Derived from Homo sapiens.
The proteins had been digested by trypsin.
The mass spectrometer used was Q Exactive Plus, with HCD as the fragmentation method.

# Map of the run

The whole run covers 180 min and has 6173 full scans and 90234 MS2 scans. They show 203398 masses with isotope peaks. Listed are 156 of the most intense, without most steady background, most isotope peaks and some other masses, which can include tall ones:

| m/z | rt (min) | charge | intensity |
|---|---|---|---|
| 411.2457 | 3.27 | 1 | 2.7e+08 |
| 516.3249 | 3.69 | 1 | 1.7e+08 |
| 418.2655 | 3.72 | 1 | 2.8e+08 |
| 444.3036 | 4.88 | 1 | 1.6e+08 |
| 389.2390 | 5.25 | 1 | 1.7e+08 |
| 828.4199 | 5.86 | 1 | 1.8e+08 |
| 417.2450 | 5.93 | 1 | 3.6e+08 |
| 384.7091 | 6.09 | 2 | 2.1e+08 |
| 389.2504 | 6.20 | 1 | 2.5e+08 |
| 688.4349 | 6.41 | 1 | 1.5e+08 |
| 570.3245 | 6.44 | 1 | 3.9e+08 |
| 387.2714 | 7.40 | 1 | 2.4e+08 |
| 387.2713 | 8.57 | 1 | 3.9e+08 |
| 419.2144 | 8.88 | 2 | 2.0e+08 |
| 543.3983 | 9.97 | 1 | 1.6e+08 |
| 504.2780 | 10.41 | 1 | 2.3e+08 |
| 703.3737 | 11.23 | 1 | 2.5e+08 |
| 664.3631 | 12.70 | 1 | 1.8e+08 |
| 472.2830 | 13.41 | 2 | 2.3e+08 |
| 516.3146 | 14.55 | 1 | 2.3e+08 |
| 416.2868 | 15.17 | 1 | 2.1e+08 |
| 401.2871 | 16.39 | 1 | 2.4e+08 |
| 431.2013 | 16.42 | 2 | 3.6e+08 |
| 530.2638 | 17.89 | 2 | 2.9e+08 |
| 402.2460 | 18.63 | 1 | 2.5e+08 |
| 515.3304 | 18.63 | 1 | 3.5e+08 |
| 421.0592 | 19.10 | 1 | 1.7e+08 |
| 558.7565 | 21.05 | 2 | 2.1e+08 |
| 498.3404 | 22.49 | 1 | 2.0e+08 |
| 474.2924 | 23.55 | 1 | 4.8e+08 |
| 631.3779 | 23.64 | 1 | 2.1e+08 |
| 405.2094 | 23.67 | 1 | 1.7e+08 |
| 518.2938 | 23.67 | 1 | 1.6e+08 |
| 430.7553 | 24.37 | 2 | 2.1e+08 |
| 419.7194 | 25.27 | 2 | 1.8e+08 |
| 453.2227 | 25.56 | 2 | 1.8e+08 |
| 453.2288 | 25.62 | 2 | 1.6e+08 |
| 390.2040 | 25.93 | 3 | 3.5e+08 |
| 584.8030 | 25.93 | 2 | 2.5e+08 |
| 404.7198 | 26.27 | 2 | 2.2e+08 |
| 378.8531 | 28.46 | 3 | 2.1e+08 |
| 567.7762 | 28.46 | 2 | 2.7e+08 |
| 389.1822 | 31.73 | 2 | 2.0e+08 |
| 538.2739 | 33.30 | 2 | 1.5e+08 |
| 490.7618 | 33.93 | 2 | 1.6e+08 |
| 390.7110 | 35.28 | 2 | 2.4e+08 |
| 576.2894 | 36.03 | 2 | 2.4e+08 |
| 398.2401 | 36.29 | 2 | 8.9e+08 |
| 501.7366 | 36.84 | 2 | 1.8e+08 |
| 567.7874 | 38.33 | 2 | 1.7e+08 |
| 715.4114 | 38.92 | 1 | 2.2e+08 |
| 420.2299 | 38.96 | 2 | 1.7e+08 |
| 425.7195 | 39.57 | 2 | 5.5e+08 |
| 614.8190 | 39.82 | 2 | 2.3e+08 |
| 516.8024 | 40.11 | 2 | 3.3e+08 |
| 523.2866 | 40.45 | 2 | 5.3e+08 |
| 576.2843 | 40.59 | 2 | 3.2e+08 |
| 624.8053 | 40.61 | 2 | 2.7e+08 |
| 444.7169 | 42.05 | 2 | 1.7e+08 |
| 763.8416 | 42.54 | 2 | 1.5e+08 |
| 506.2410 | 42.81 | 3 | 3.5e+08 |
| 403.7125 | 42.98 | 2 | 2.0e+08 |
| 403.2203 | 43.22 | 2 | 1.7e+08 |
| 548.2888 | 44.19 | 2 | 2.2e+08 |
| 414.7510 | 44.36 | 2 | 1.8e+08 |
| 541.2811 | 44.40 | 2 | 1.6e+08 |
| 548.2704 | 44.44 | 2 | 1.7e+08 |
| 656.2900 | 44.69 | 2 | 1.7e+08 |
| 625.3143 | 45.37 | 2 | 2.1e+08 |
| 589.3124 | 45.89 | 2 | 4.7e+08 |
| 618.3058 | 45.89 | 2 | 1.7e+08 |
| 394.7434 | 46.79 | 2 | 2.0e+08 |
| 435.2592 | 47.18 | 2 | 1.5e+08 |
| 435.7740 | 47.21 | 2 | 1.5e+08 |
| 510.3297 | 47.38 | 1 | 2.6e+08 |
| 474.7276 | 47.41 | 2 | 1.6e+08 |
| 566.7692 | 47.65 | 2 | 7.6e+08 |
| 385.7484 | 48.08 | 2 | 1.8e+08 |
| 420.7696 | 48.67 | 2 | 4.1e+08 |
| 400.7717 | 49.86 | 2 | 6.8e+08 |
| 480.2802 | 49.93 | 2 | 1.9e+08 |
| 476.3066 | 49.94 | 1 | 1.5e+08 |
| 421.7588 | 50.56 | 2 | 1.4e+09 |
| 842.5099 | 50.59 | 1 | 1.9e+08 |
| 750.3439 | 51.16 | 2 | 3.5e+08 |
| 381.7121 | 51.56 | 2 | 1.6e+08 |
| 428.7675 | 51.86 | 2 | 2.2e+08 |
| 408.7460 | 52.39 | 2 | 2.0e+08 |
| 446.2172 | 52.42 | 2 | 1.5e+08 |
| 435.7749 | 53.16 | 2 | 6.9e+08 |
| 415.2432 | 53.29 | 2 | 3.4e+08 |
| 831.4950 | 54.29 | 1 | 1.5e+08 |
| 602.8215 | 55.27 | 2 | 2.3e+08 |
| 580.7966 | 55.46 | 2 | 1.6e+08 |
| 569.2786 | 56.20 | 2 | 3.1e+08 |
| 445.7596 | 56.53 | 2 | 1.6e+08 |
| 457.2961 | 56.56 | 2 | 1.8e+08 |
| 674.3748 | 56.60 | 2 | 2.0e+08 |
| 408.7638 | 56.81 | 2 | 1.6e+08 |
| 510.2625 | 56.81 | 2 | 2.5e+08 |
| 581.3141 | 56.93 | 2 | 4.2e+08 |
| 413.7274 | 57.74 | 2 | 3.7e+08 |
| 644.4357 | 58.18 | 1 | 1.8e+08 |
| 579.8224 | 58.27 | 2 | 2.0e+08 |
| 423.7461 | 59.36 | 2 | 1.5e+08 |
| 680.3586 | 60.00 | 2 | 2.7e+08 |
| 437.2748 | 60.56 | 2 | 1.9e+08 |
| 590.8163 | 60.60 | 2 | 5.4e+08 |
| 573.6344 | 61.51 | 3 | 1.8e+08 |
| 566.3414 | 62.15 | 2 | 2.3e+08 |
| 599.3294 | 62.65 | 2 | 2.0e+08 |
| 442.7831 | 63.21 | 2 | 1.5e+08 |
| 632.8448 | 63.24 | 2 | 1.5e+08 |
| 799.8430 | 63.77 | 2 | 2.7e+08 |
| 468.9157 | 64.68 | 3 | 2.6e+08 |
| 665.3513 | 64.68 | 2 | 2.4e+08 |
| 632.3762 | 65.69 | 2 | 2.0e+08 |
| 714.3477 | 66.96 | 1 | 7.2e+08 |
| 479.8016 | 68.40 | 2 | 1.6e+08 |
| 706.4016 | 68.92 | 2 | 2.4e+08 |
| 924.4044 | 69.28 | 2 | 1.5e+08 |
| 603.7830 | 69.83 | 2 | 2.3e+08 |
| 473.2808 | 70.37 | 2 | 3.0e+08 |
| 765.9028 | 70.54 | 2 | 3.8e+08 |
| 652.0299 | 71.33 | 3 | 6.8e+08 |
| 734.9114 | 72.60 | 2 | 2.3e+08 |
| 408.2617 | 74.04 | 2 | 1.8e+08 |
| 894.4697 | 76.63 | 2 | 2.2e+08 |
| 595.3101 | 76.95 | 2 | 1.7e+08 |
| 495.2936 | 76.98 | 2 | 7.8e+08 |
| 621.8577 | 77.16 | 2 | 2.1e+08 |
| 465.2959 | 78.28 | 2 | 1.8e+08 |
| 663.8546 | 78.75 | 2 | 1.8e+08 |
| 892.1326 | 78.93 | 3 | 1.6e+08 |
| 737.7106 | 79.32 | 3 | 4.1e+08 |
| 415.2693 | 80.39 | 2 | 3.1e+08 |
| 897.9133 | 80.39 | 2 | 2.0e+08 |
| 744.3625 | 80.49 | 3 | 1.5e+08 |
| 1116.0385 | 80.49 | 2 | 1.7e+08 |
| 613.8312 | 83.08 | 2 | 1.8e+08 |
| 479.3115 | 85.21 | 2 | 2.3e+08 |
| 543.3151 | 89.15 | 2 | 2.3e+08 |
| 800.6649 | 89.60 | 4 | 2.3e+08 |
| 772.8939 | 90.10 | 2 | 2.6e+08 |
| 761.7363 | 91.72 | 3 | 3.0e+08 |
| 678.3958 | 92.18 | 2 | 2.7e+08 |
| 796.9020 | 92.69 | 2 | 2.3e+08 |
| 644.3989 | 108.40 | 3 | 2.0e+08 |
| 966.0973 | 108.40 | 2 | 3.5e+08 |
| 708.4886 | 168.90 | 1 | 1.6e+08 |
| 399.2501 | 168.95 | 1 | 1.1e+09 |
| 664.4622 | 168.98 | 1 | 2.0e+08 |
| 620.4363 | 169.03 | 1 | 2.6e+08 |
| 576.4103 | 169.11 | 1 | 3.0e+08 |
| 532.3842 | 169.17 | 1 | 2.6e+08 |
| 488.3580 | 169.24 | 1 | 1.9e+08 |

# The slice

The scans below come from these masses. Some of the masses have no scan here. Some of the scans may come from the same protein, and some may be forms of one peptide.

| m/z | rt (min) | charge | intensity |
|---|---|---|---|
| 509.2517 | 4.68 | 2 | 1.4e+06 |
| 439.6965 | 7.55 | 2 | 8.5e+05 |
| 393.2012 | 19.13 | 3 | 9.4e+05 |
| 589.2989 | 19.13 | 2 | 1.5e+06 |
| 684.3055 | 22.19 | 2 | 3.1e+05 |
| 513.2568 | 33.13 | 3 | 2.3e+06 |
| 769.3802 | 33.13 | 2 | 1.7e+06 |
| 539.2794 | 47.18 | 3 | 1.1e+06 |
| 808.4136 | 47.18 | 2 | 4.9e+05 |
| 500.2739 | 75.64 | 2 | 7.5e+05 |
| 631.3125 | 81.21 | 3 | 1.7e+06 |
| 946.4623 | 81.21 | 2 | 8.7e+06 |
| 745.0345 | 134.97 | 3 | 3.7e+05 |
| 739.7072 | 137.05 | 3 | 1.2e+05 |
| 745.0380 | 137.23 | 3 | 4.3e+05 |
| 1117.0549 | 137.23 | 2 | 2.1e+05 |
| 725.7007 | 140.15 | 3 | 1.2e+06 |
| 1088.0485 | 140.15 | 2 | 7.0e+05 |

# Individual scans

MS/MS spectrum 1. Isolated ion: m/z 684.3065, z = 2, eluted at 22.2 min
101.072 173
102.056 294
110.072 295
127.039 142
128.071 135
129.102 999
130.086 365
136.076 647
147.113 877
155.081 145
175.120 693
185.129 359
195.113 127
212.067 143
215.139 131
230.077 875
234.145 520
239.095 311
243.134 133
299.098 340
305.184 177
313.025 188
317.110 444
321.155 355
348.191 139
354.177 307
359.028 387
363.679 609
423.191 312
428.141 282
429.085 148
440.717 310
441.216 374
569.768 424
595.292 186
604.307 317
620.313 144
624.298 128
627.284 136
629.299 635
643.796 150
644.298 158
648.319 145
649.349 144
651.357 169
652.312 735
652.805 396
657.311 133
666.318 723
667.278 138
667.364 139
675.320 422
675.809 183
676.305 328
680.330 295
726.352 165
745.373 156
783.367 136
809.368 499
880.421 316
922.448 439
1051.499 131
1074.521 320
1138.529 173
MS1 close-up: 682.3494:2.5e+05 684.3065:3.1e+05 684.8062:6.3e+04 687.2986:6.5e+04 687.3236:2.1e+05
Candidate peptides:
- DNSELEEKM(ox)EK, probability 99%
Matched peaks: y1 (147.113), y3 (423.191), y5 (680.330), y6 (809.368), y7 (922.448), y8 (1051.499), y9 (1138.529), y9^2+ (569.768), b2 (230.077), b3 (317.110), y1-18 (129.102), y1-17 (130.086), y6-64 (745.373), b2-18 (212.067), b3-18 (299.098), b4-18 (428.141), immonium E (102.056)

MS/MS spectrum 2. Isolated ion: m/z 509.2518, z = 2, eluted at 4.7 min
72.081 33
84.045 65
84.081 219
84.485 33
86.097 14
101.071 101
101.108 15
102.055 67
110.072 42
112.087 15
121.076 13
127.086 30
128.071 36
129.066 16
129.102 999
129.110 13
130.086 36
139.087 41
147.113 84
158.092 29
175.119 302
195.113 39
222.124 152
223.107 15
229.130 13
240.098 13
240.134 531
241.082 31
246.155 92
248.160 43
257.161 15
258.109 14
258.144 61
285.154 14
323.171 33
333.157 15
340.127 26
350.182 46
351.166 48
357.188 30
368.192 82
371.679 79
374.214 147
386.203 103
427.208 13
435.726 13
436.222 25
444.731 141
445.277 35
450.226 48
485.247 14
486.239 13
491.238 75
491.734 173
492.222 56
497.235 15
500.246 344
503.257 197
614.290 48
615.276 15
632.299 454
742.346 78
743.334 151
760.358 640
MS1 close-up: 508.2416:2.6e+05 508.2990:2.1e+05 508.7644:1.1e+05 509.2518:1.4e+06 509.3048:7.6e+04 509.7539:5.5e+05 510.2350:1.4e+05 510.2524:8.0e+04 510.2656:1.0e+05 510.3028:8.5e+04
Candidate peptides:
- EKQEEQAR, probability 99%
Matched peaks: y1 (175.119), y2 (246.155), y3 (374.214), y4 (503.257), y5 (632.299), y6 (760.358), y7^2+ (444.731), b2 (258.144), b3 (386.203), y1-17 (158.092), y2-17 (229.130), y3-17 (357.188), y4-18 (485.247), y5-18 (614.290), y5-17 (615.276), y6-18 (742.346), y6-17 (743.334), y6-18^2+ (371.679), y7-18^2+ (435.726), b2-18 (240.134), b3-18 (368.192), b4-18 (497.235), a1 (102.055), precursor-18^2+ (500.246), internal QE-18 (240.098), internal KQ (257.161), internal QE (258.109), immonium E-18 (84.045), immonium K-17 (84.081), immonium Q (101.071), immonium K (101.108), immonium R-17 (112.087)

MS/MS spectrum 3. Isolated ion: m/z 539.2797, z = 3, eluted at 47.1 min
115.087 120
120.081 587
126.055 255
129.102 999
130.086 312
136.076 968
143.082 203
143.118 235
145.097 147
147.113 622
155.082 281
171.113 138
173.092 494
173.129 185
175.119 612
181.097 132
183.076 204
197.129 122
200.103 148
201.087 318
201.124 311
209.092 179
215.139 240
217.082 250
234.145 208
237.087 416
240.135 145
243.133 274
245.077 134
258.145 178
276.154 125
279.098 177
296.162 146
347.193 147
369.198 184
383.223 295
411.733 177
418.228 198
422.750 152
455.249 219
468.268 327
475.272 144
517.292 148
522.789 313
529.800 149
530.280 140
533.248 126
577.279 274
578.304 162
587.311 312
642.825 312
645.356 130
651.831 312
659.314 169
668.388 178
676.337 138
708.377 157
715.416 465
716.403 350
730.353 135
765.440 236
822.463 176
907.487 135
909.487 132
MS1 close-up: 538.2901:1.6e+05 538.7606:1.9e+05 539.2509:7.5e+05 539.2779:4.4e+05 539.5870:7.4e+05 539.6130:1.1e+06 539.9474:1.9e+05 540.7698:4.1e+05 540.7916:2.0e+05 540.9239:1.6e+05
Candidate peptides:
- EALEEAEKAQVAAEK, probability 99%
Matched peaks: y1 (147.113), y2 (276.154), y3 (347.193), y4 (418.228), y5 (517.292), y6 (645.356), y7 (716.403), y8^2+ (422.750), y10^2+ (522.789), y11^2+ (587.311), y12^2+ (651.831), y13^2+ (708.377), b2 (201.087), y1-18 (129.102), y1-17 (130.086), y2-18 (258.145), y11-18^2+ (578.304), y12-18^2+ (642.825), b2-18 (183.076), b3-18 (296.162), a2 (173.092)

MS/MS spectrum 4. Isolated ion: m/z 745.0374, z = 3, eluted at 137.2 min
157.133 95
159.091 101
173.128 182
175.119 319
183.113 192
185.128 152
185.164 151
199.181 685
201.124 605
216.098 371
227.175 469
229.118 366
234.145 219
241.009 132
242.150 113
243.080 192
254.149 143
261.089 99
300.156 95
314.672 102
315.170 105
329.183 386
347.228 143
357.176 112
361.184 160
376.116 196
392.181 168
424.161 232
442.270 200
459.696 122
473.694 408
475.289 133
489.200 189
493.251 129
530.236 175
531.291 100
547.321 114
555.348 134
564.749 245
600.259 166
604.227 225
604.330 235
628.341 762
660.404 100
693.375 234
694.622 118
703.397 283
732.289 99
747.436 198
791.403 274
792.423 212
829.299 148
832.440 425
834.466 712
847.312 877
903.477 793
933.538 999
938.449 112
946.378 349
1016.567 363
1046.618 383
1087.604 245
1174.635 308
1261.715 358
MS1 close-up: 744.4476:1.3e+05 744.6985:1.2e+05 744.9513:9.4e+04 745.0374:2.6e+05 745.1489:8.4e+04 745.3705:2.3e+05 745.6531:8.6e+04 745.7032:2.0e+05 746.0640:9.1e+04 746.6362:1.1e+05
Candidate peptides:
- (ac)-AM(ox)DLDQDVLSALAEVEQLSK, probability 75%
Matched peaks: y2 (234.145), y3 (347.228), y4 (475.289), y5 (604.330), y6 (703.397), y7 (832.440), y8 (903.477), y9 (1016.567), y10 (1087.604), y11 (1174.635), b2 (261.089), b3 (376.116), b4 (489.200), b5 (604.227), b6 (732.289), b7 (847.312), b8 (946.378), b2-18 (243.080), b7-18 (829.299), internal AEV (300.156), internal QLS (329.183), internal LDQ (357.176)

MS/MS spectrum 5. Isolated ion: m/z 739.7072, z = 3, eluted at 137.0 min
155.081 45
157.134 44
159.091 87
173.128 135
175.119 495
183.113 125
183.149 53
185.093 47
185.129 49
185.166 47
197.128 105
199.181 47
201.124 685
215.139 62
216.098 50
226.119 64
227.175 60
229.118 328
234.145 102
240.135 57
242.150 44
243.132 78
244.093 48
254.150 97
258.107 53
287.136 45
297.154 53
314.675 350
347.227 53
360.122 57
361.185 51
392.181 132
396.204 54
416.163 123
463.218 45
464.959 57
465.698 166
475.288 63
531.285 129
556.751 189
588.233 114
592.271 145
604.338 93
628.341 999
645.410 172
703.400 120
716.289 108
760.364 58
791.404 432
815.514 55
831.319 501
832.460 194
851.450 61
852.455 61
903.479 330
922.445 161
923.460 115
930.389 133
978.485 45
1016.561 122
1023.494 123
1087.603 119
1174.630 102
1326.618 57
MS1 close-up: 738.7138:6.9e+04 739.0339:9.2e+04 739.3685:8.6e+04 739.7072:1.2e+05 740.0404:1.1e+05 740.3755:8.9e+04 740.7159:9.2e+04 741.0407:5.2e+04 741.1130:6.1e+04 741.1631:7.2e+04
Candidate peptides:
- (+26)-AM(ox)DLDQDVLSALAEVEQLSK, probability 85%
Matched peaks: y2 (234.145), y3 (347.227), y4 (475.288), y5 (604.338), y6 (703.400), y8 (903.479), y9 (1016.561), y10 (1087.603), y11 (1174.630), b3 (360.122), b5 (588.233), b6 (716.289), b7 (831.319), b8 (930.389), y18-17^2+ (978.485)

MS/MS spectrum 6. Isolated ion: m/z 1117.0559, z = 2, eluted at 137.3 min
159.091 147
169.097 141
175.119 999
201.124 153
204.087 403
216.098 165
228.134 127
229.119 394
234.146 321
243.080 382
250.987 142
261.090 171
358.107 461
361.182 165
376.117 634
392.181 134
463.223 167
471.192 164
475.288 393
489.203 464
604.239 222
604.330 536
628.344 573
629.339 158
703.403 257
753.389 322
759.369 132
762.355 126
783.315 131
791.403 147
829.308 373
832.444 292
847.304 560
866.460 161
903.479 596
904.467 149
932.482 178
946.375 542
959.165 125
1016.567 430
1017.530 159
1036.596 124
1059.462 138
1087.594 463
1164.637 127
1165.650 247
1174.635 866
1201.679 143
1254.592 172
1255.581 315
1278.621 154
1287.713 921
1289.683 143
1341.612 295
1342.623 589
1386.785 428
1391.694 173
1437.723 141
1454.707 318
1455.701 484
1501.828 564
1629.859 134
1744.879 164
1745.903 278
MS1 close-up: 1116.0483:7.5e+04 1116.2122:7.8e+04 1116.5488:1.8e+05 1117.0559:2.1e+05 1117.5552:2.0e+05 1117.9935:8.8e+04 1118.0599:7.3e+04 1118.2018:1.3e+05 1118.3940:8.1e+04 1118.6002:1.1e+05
Compared with scan 5, this peptide measures about 16.00 Da heavier. The peaks in common include that scan's y2, y4, y5, y6, y8, y9, y10 and y11. Shifted by that mass: scan 5's b3 to 376.117, b5 to 604.239, b7 to 847.304, b8 to 946.375.
Candidate peptides:
- (ac)-AM(ox)DLDQDVLSALAEVEQLSK, probability 80%
Matched peaks: y2 (234.146), y4 (475.288), y5 (604.330), y6 (703.403), y7 (832.444), y8 (903.479), y9 (1016.567), y10 (1087.594), y11 (1174.635), y12 (1287.713), y13 (1386.785), y14 (1501.828), y15 (1629.859), y16 (1744.879), b2 (261.090), b3 (376.117), b4 (489.203), b5 (604.239), b7 (847.304), b8 (946.375), b9 (1059.462), b2-18 (243.080), b3-18 (358.107), b4-18 (471.192), b7-64 (783.315), b7-18 (829.308), internal LS (201.124), internal DL (229.119)

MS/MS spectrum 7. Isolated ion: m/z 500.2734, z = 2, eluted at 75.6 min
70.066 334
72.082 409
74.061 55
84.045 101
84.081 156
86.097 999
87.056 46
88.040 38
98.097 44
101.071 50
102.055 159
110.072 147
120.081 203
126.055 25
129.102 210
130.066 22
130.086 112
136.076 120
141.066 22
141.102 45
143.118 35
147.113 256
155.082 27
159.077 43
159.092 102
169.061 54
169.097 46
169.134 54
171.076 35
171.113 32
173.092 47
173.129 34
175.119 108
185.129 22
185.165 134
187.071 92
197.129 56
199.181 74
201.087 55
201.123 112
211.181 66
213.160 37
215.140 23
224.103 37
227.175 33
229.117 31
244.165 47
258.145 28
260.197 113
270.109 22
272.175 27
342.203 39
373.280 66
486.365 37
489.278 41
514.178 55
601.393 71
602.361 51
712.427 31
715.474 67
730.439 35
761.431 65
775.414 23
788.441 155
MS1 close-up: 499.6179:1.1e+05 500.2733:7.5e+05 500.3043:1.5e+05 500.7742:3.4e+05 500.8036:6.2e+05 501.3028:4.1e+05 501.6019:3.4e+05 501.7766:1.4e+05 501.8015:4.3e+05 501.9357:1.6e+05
Candidate peptides:
- (pyro)-QSAEDILLK, probability 99%
Matched peaks: y1 (147.113), y2 (260.197), y3 (373.280), y4 (486.365), y5 (601.393), y6 (730.439), b3 (270.109), b5 (514.178), y1-18 (129.102), y1-17 (130.086), y6-18 (712.427), a1 (84.045), a2 (171.076), internal DIL (342.203), immonium K-17 (84.081), immonium L/I (86.097), immonium D (88.040), immonium Q (101.071), immonium E (102.055)

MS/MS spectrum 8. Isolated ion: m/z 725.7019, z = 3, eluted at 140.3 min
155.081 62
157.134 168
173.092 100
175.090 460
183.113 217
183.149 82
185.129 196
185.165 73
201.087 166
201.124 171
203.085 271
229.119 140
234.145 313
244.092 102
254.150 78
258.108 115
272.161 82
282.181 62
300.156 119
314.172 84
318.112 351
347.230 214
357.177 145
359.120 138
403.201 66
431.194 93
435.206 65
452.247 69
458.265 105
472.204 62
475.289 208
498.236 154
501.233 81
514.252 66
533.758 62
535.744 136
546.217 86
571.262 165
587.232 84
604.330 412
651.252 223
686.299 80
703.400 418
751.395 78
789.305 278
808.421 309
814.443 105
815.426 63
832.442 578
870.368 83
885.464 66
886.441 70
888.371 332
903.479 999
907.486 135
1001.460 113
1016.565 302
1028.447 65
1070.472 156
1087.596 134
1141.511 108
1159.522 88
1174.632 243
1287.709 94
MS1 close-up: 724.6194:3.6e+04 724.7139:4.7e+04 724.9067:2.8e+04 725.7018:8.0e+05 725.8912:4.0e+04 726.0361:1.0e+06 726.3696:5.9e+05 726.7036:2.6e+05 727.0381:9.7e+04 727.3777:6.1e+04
Relative to scan 5, this peptide measures about 42.02 Da lighter. Recurring here: that scan's y3, y4, y5, y6, y8, y9, y10 and y11. Moved by the same mass: that scan's b3 to 318.112, b5 to 546.217, b7 to 789.305, b8 to 888.371.
Candidate peptides:
- AMDLDQDVLSALAEVEQLSK, probability 99%
Matched peaks: y2 (234.145), y3 (347.230), y4 (475.289), y5 (604.330), y6 (703.400), y7 (832.442), y8 (903.479), y8^2+ (452.247), y9 (1016.565), y10 (1087.596), y11 (1174.632), y12 (1287.709), y14^2+ (751.395), y15^2+ (815.426), b2 (203.085), b3 (318.112), b4 (431.194), b5 (546.217), b7 (789.305), b8 (888.371), b9 (1001.460), b11 (1159.522), y4-17 (458.265), y7-18 (814.443), y8-18 (885.464), y8-17 (886.441), b8-18 (870.368), b10-18 (1070.472), b11-18 (1141.511), a2 (175.090), a4 (403.201), internal AL-28 (157.134), internal AE-28 (173.092), internal LS-18 (183.113), internal AL (185.129), internal AE (201.087), internal LS (201.124), internal DL (229.119), internal DQ (244.092), internal LSA-18 (254.150), internal EQ (258.108), internal LSA (272.161), internal AEV (300.156), internal LAE (314.172), internal LDQ (357.177), internal DQD (359.120), internal DLDQ (472.204)

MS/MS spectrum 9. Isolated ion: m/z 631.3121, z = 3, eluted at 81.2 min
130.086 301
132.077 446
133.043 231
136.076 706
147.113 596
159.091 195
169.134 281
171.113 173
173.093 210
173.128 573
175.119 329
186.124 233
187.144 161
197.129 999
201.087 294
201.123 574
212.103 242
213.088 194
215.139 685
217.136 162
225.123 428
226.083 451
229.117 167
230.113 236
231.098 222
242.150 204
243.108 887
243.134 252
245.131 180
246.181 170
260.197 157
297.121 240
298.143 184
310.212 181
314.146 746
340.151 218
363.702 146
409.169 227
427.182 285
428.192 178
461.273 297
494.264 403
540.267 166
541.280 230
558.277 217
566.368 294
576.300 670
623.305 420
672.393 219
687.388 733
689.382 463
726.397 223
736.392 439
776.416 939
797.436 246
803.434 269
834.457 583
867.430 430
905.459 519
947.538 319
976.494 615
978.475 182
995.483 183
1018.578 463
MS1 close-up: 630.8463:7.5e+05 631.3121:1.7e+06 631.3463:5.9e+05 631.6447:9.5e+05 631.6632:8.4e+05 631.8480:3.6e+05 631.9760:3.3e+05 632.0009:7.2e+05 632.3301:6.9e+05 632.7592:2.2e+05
Candidate peptides:
- ELDSLQTEAESLDNTVK, probability 99%
Matched peaks: y1 (147.113), y2 (246.181), y4 (461.273), y5 (576.300), y6 (689.382), y7 (776.416), y8 (905.459), y9 (976.494), b2 (243.134), b5 (558.277), y1-17 (130.086), b2-18 (225.123), b3-18 (340.151), b4-18 (427.182), b5-18 (540.267), a2 (215.139)

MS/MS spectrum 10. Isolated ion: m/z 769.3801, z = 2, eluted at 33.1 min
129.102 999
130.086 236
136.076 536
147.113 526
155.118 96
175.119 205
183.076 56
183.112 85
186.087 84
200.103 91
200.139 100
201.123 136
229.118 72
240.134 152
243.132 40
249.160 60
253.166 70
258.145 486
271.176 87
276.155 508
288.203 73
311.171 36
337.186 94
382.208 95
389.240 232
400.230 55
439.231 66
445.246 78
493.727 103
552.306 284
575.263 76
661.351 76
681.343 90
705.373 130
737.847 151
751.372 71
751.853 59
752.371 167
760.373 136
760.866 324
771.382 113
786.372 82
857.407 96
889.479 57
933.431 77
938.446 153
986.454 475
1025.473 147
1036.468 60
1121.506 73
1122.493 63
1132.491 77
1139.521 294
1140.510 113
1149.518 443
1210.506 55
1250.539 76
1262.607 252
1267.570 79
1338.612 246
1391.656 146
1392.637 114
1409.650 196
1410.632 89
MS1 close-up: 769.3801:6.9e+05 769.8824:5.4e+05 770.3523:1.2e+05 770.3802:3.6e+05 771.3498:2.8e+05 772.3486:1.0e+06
Candidate peptides:
- KAAQNSGEAEYIEK, probability 99%
Matched peaks: y1 (147.113), y2 (276.155), y3 (389.240), y4 (552.306), y5 (681.343), y6 (752.371), y8 (938.446), y9 (1025.473), y10 (1139.521), y11 (1267.570), y12 (1338.612), y13 (1409.650), b2 (200.139), b3 (271.176), b8 (786.372), b9 (857.407), b10 (986.454), b10^2+ (493.727), b11 (1149.518), b11^2+ (575.263), b12 (1262.607), b13 (1391.656), y1-18 (129.102), y1-17 (130.086), y2-18 (258.145), y10-18 (1121.506), y10-17 (1122.493), y11-17 (1250.539), y13-17 (1392.637), b2-17 (183.112), b3-18 (253.166), b4-17 (382.208), b11-17 (1132.491), precursor-18^2+ (760.373), precursor-17^2+ (760.866), internal AQ (200.103), internal IE (243.132), immonium Y (136.076)

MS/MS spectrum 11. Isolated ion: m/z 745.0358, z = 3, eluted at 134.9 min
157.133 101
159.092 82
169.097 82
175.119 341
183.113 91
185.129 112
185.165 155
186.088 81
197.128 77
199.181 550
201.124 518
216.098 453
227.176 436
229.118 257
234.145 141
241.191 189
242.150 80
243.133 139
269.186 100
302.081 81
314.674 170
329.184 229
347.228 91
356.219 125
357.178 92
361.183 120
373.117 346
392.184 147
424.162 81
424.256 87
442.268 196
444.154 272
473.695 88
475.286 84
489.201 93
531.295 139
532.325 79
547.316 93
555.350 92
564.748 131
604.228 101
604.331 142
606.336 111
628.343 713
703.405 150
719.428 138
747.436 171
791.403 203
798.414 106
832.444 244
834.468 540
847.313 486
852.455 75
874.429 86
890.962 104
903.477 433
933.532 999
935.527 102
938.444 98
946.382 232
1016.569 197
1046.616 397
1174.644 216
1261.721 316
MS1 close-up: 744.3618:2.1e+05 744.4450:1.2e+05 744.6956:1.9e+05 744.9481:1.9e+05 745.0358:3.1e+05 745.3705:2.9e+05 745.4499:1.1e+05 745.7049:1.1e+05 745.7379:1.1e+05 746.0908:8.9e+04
Relative to scan 5, the neutral mass is about 15.99 Da heavier. The peaks in common include that scan's y2, y3, y4, y5, y6, y8, y9 and y11. Moved by the same mass: that scan's b5 to 604.228, b7 to 847.313, b8 to 946.382.
Candidate peptides:
- (ac)-AM(ox)DLDQDVLSALAEVEQLSK, probability 80%
Matched peaks: y2 (234.145), y3 (347.228), y4 (475.286), y5 (604.331), y6 (703.405), y7 (832.444), y8 (903.477), y9 (1016.569), y11 (1174.644), b4 (489.201), b5 (604.228), b7 (847.313), b8 (946.382)

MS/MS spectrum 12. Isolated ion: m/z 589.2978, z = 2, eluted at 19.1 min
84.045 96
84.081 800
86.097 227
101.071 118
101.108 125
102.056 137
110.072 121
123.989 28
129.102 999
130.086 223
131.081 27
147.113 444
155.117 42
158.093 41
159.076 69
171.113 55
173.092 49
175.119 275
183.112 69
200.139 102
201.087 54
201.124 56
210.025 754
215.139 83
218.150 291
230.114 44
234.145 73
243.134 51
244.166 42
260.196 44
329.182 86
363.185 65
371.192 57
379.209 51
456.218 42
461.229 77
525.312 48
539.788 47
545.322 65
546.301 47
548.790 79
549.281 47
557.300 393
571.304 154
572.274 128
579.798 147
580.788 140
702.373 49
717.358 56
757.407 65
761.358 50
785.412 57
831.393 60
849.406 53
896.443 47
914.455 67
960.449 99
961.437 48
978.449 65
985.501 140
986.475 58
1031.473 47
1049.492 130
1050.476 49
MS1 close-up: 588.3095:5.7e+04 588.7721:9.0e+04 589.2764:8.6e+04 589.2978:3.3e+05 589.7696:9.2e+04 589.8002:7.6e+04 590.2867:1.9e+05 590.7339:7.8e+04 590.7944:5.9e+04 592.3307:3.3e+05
Candidate peptides:
- KAEM(ox)LQNEAK, probability 99%
Matched peaks: y1 (147.113), y2 (218.150), y4 (461.229), y6 (702.373), y7 (849.406), y8 (978.449), y9 (1049.492), b2 (200.139), b3 (329.182), b6 (717.358), b7 (831.393), b8 (960.449), b9 (1031.473), y1-18 (129.102), y1-17 (130.086), y2-17 (201.124), y7-64 (785.412), y8-64 (914.455), y8-17 (961.437), b2-17 (183.112), b5-17 (572.274), b8-64 (896.443), a1 (101.108), precursor-64^2+ (557.300), precursor-17^2+ (580.788), immonium E-18 (84.045), immonium K-17 (84.081), immonium L/I (86.097), immonium Q (101.071), immonium E (102.056)

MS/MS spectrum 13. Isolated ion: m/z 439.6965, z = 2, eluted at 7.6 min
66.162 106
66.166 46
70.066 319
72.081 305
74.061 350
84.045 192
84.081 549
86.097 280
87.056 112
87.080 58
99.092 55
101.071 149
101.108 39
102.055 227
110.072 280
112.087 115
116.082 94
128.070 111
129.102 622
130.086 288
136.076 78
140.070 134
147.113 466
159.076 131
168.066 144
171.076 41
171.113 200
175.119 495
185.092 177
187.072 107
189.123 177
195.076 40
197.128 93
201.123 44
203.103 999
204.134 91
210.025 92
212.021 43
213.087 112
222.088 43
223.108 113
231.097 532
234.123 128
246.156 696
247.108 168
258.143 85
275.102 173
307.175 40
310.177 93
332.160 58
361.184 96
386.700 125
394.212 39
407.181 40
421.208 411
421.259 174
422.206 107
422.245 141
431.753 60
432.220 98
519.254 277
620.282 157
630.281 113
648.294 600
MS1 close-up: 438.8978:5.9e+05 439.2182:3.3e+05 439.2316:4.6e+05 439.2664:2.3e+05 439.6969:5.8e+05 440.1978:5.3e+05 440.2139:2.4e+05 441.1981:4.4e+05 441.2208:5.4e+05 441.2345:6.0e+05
Candidate peptides:
- TEESADAR, probability 99%
Matched peaks: y1 (175.119), y2 (246.156), y3 (361.184), y4 (432.220), y5 (519.254), y6 (648.294), b2 (231.097), y6-18 (630.281), b2-18 (213.087), a1 (74.061), a2 (203.103), immonium E-18 (84.045), immonium E (102.055), immonium R-17 (112.087)

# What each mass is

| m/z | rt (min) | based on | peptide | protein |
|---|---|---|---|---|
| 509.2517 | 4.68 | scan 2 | EKQEEQAR | LAMB1 |
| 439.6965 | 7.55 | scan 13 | TEESADAR | LAMB1 |
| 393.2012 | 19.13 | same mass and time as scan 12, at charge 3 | KAEM(ox)LQNEAK | LAMB1 |
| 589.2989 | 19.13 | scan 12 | KAEM(ox)LQNEAK | LAMB1 |
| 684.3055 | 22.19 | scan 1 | DNSELEEKM(ox)EK | RAD50 |
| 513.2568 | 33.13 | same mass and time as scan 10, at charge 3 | KAAQNSGEAEYIEK | LAMB1 |
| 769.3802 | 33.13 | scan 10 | KAAQNSGEAEYIEK | LAMB1 |
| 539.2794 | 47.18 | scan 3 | EALEEAEKAQVAAEK | LAMB1 |
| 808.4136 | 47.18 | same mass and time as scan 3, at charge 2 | EALEEAEKAQVAAEK | LAMB1 |
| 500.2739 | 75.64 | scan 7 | (pyro)-QSAEDILLK | LAMB1 |
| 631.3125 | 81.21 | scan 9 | ELDSLQTEAESLDNTVK | LAMB1 |
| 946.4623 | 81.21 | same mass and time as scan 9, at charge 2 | ELDSLQTEAESLDNTVK | LAMB1 |
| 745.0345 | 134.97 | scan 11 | (ac)-AM(ox)DLDQDVLSALAEVEQLSK (uncertain) | LAMB1, if the peptide is right |
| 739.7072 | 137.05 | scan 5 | (+26)-AM(ox)DLDQDVLSALAEVEQLSK | LAMB1 |
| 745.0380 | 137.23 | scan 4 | (ac)-AM(ox)DLDQDVLSALAEVEQLSK (uncertain) | LAMB1, if the peptide is right |
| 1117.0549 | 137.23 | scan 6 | (ac)-AM(ox)DLDQDVLSALAEVEQLSK (uncertain) | LAMB1, if the peptide is right |
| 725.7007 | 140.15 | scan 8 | AMDLDQDVLSALAEVEQLSK | LAMB1 |
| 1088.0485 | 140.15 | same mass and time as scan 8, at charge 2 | AMDLDQDVLSALAEVEQLSK | LAMB1 |

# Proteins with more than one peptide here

- Scans 2, 3, 5, 7, 8, 9, 10, 12 and 13: 8 peptides of Laminin subunit beta-1 (LAMB1, P07942). These scans cover residues 1284-1300, 1369-1376, 1444-1463, 1477-1485, 1597-1611, 1661-1674, 1709-1716 and 1718-1727 of its 1786 residues. Scans 4, 6 and 11 may belong here too.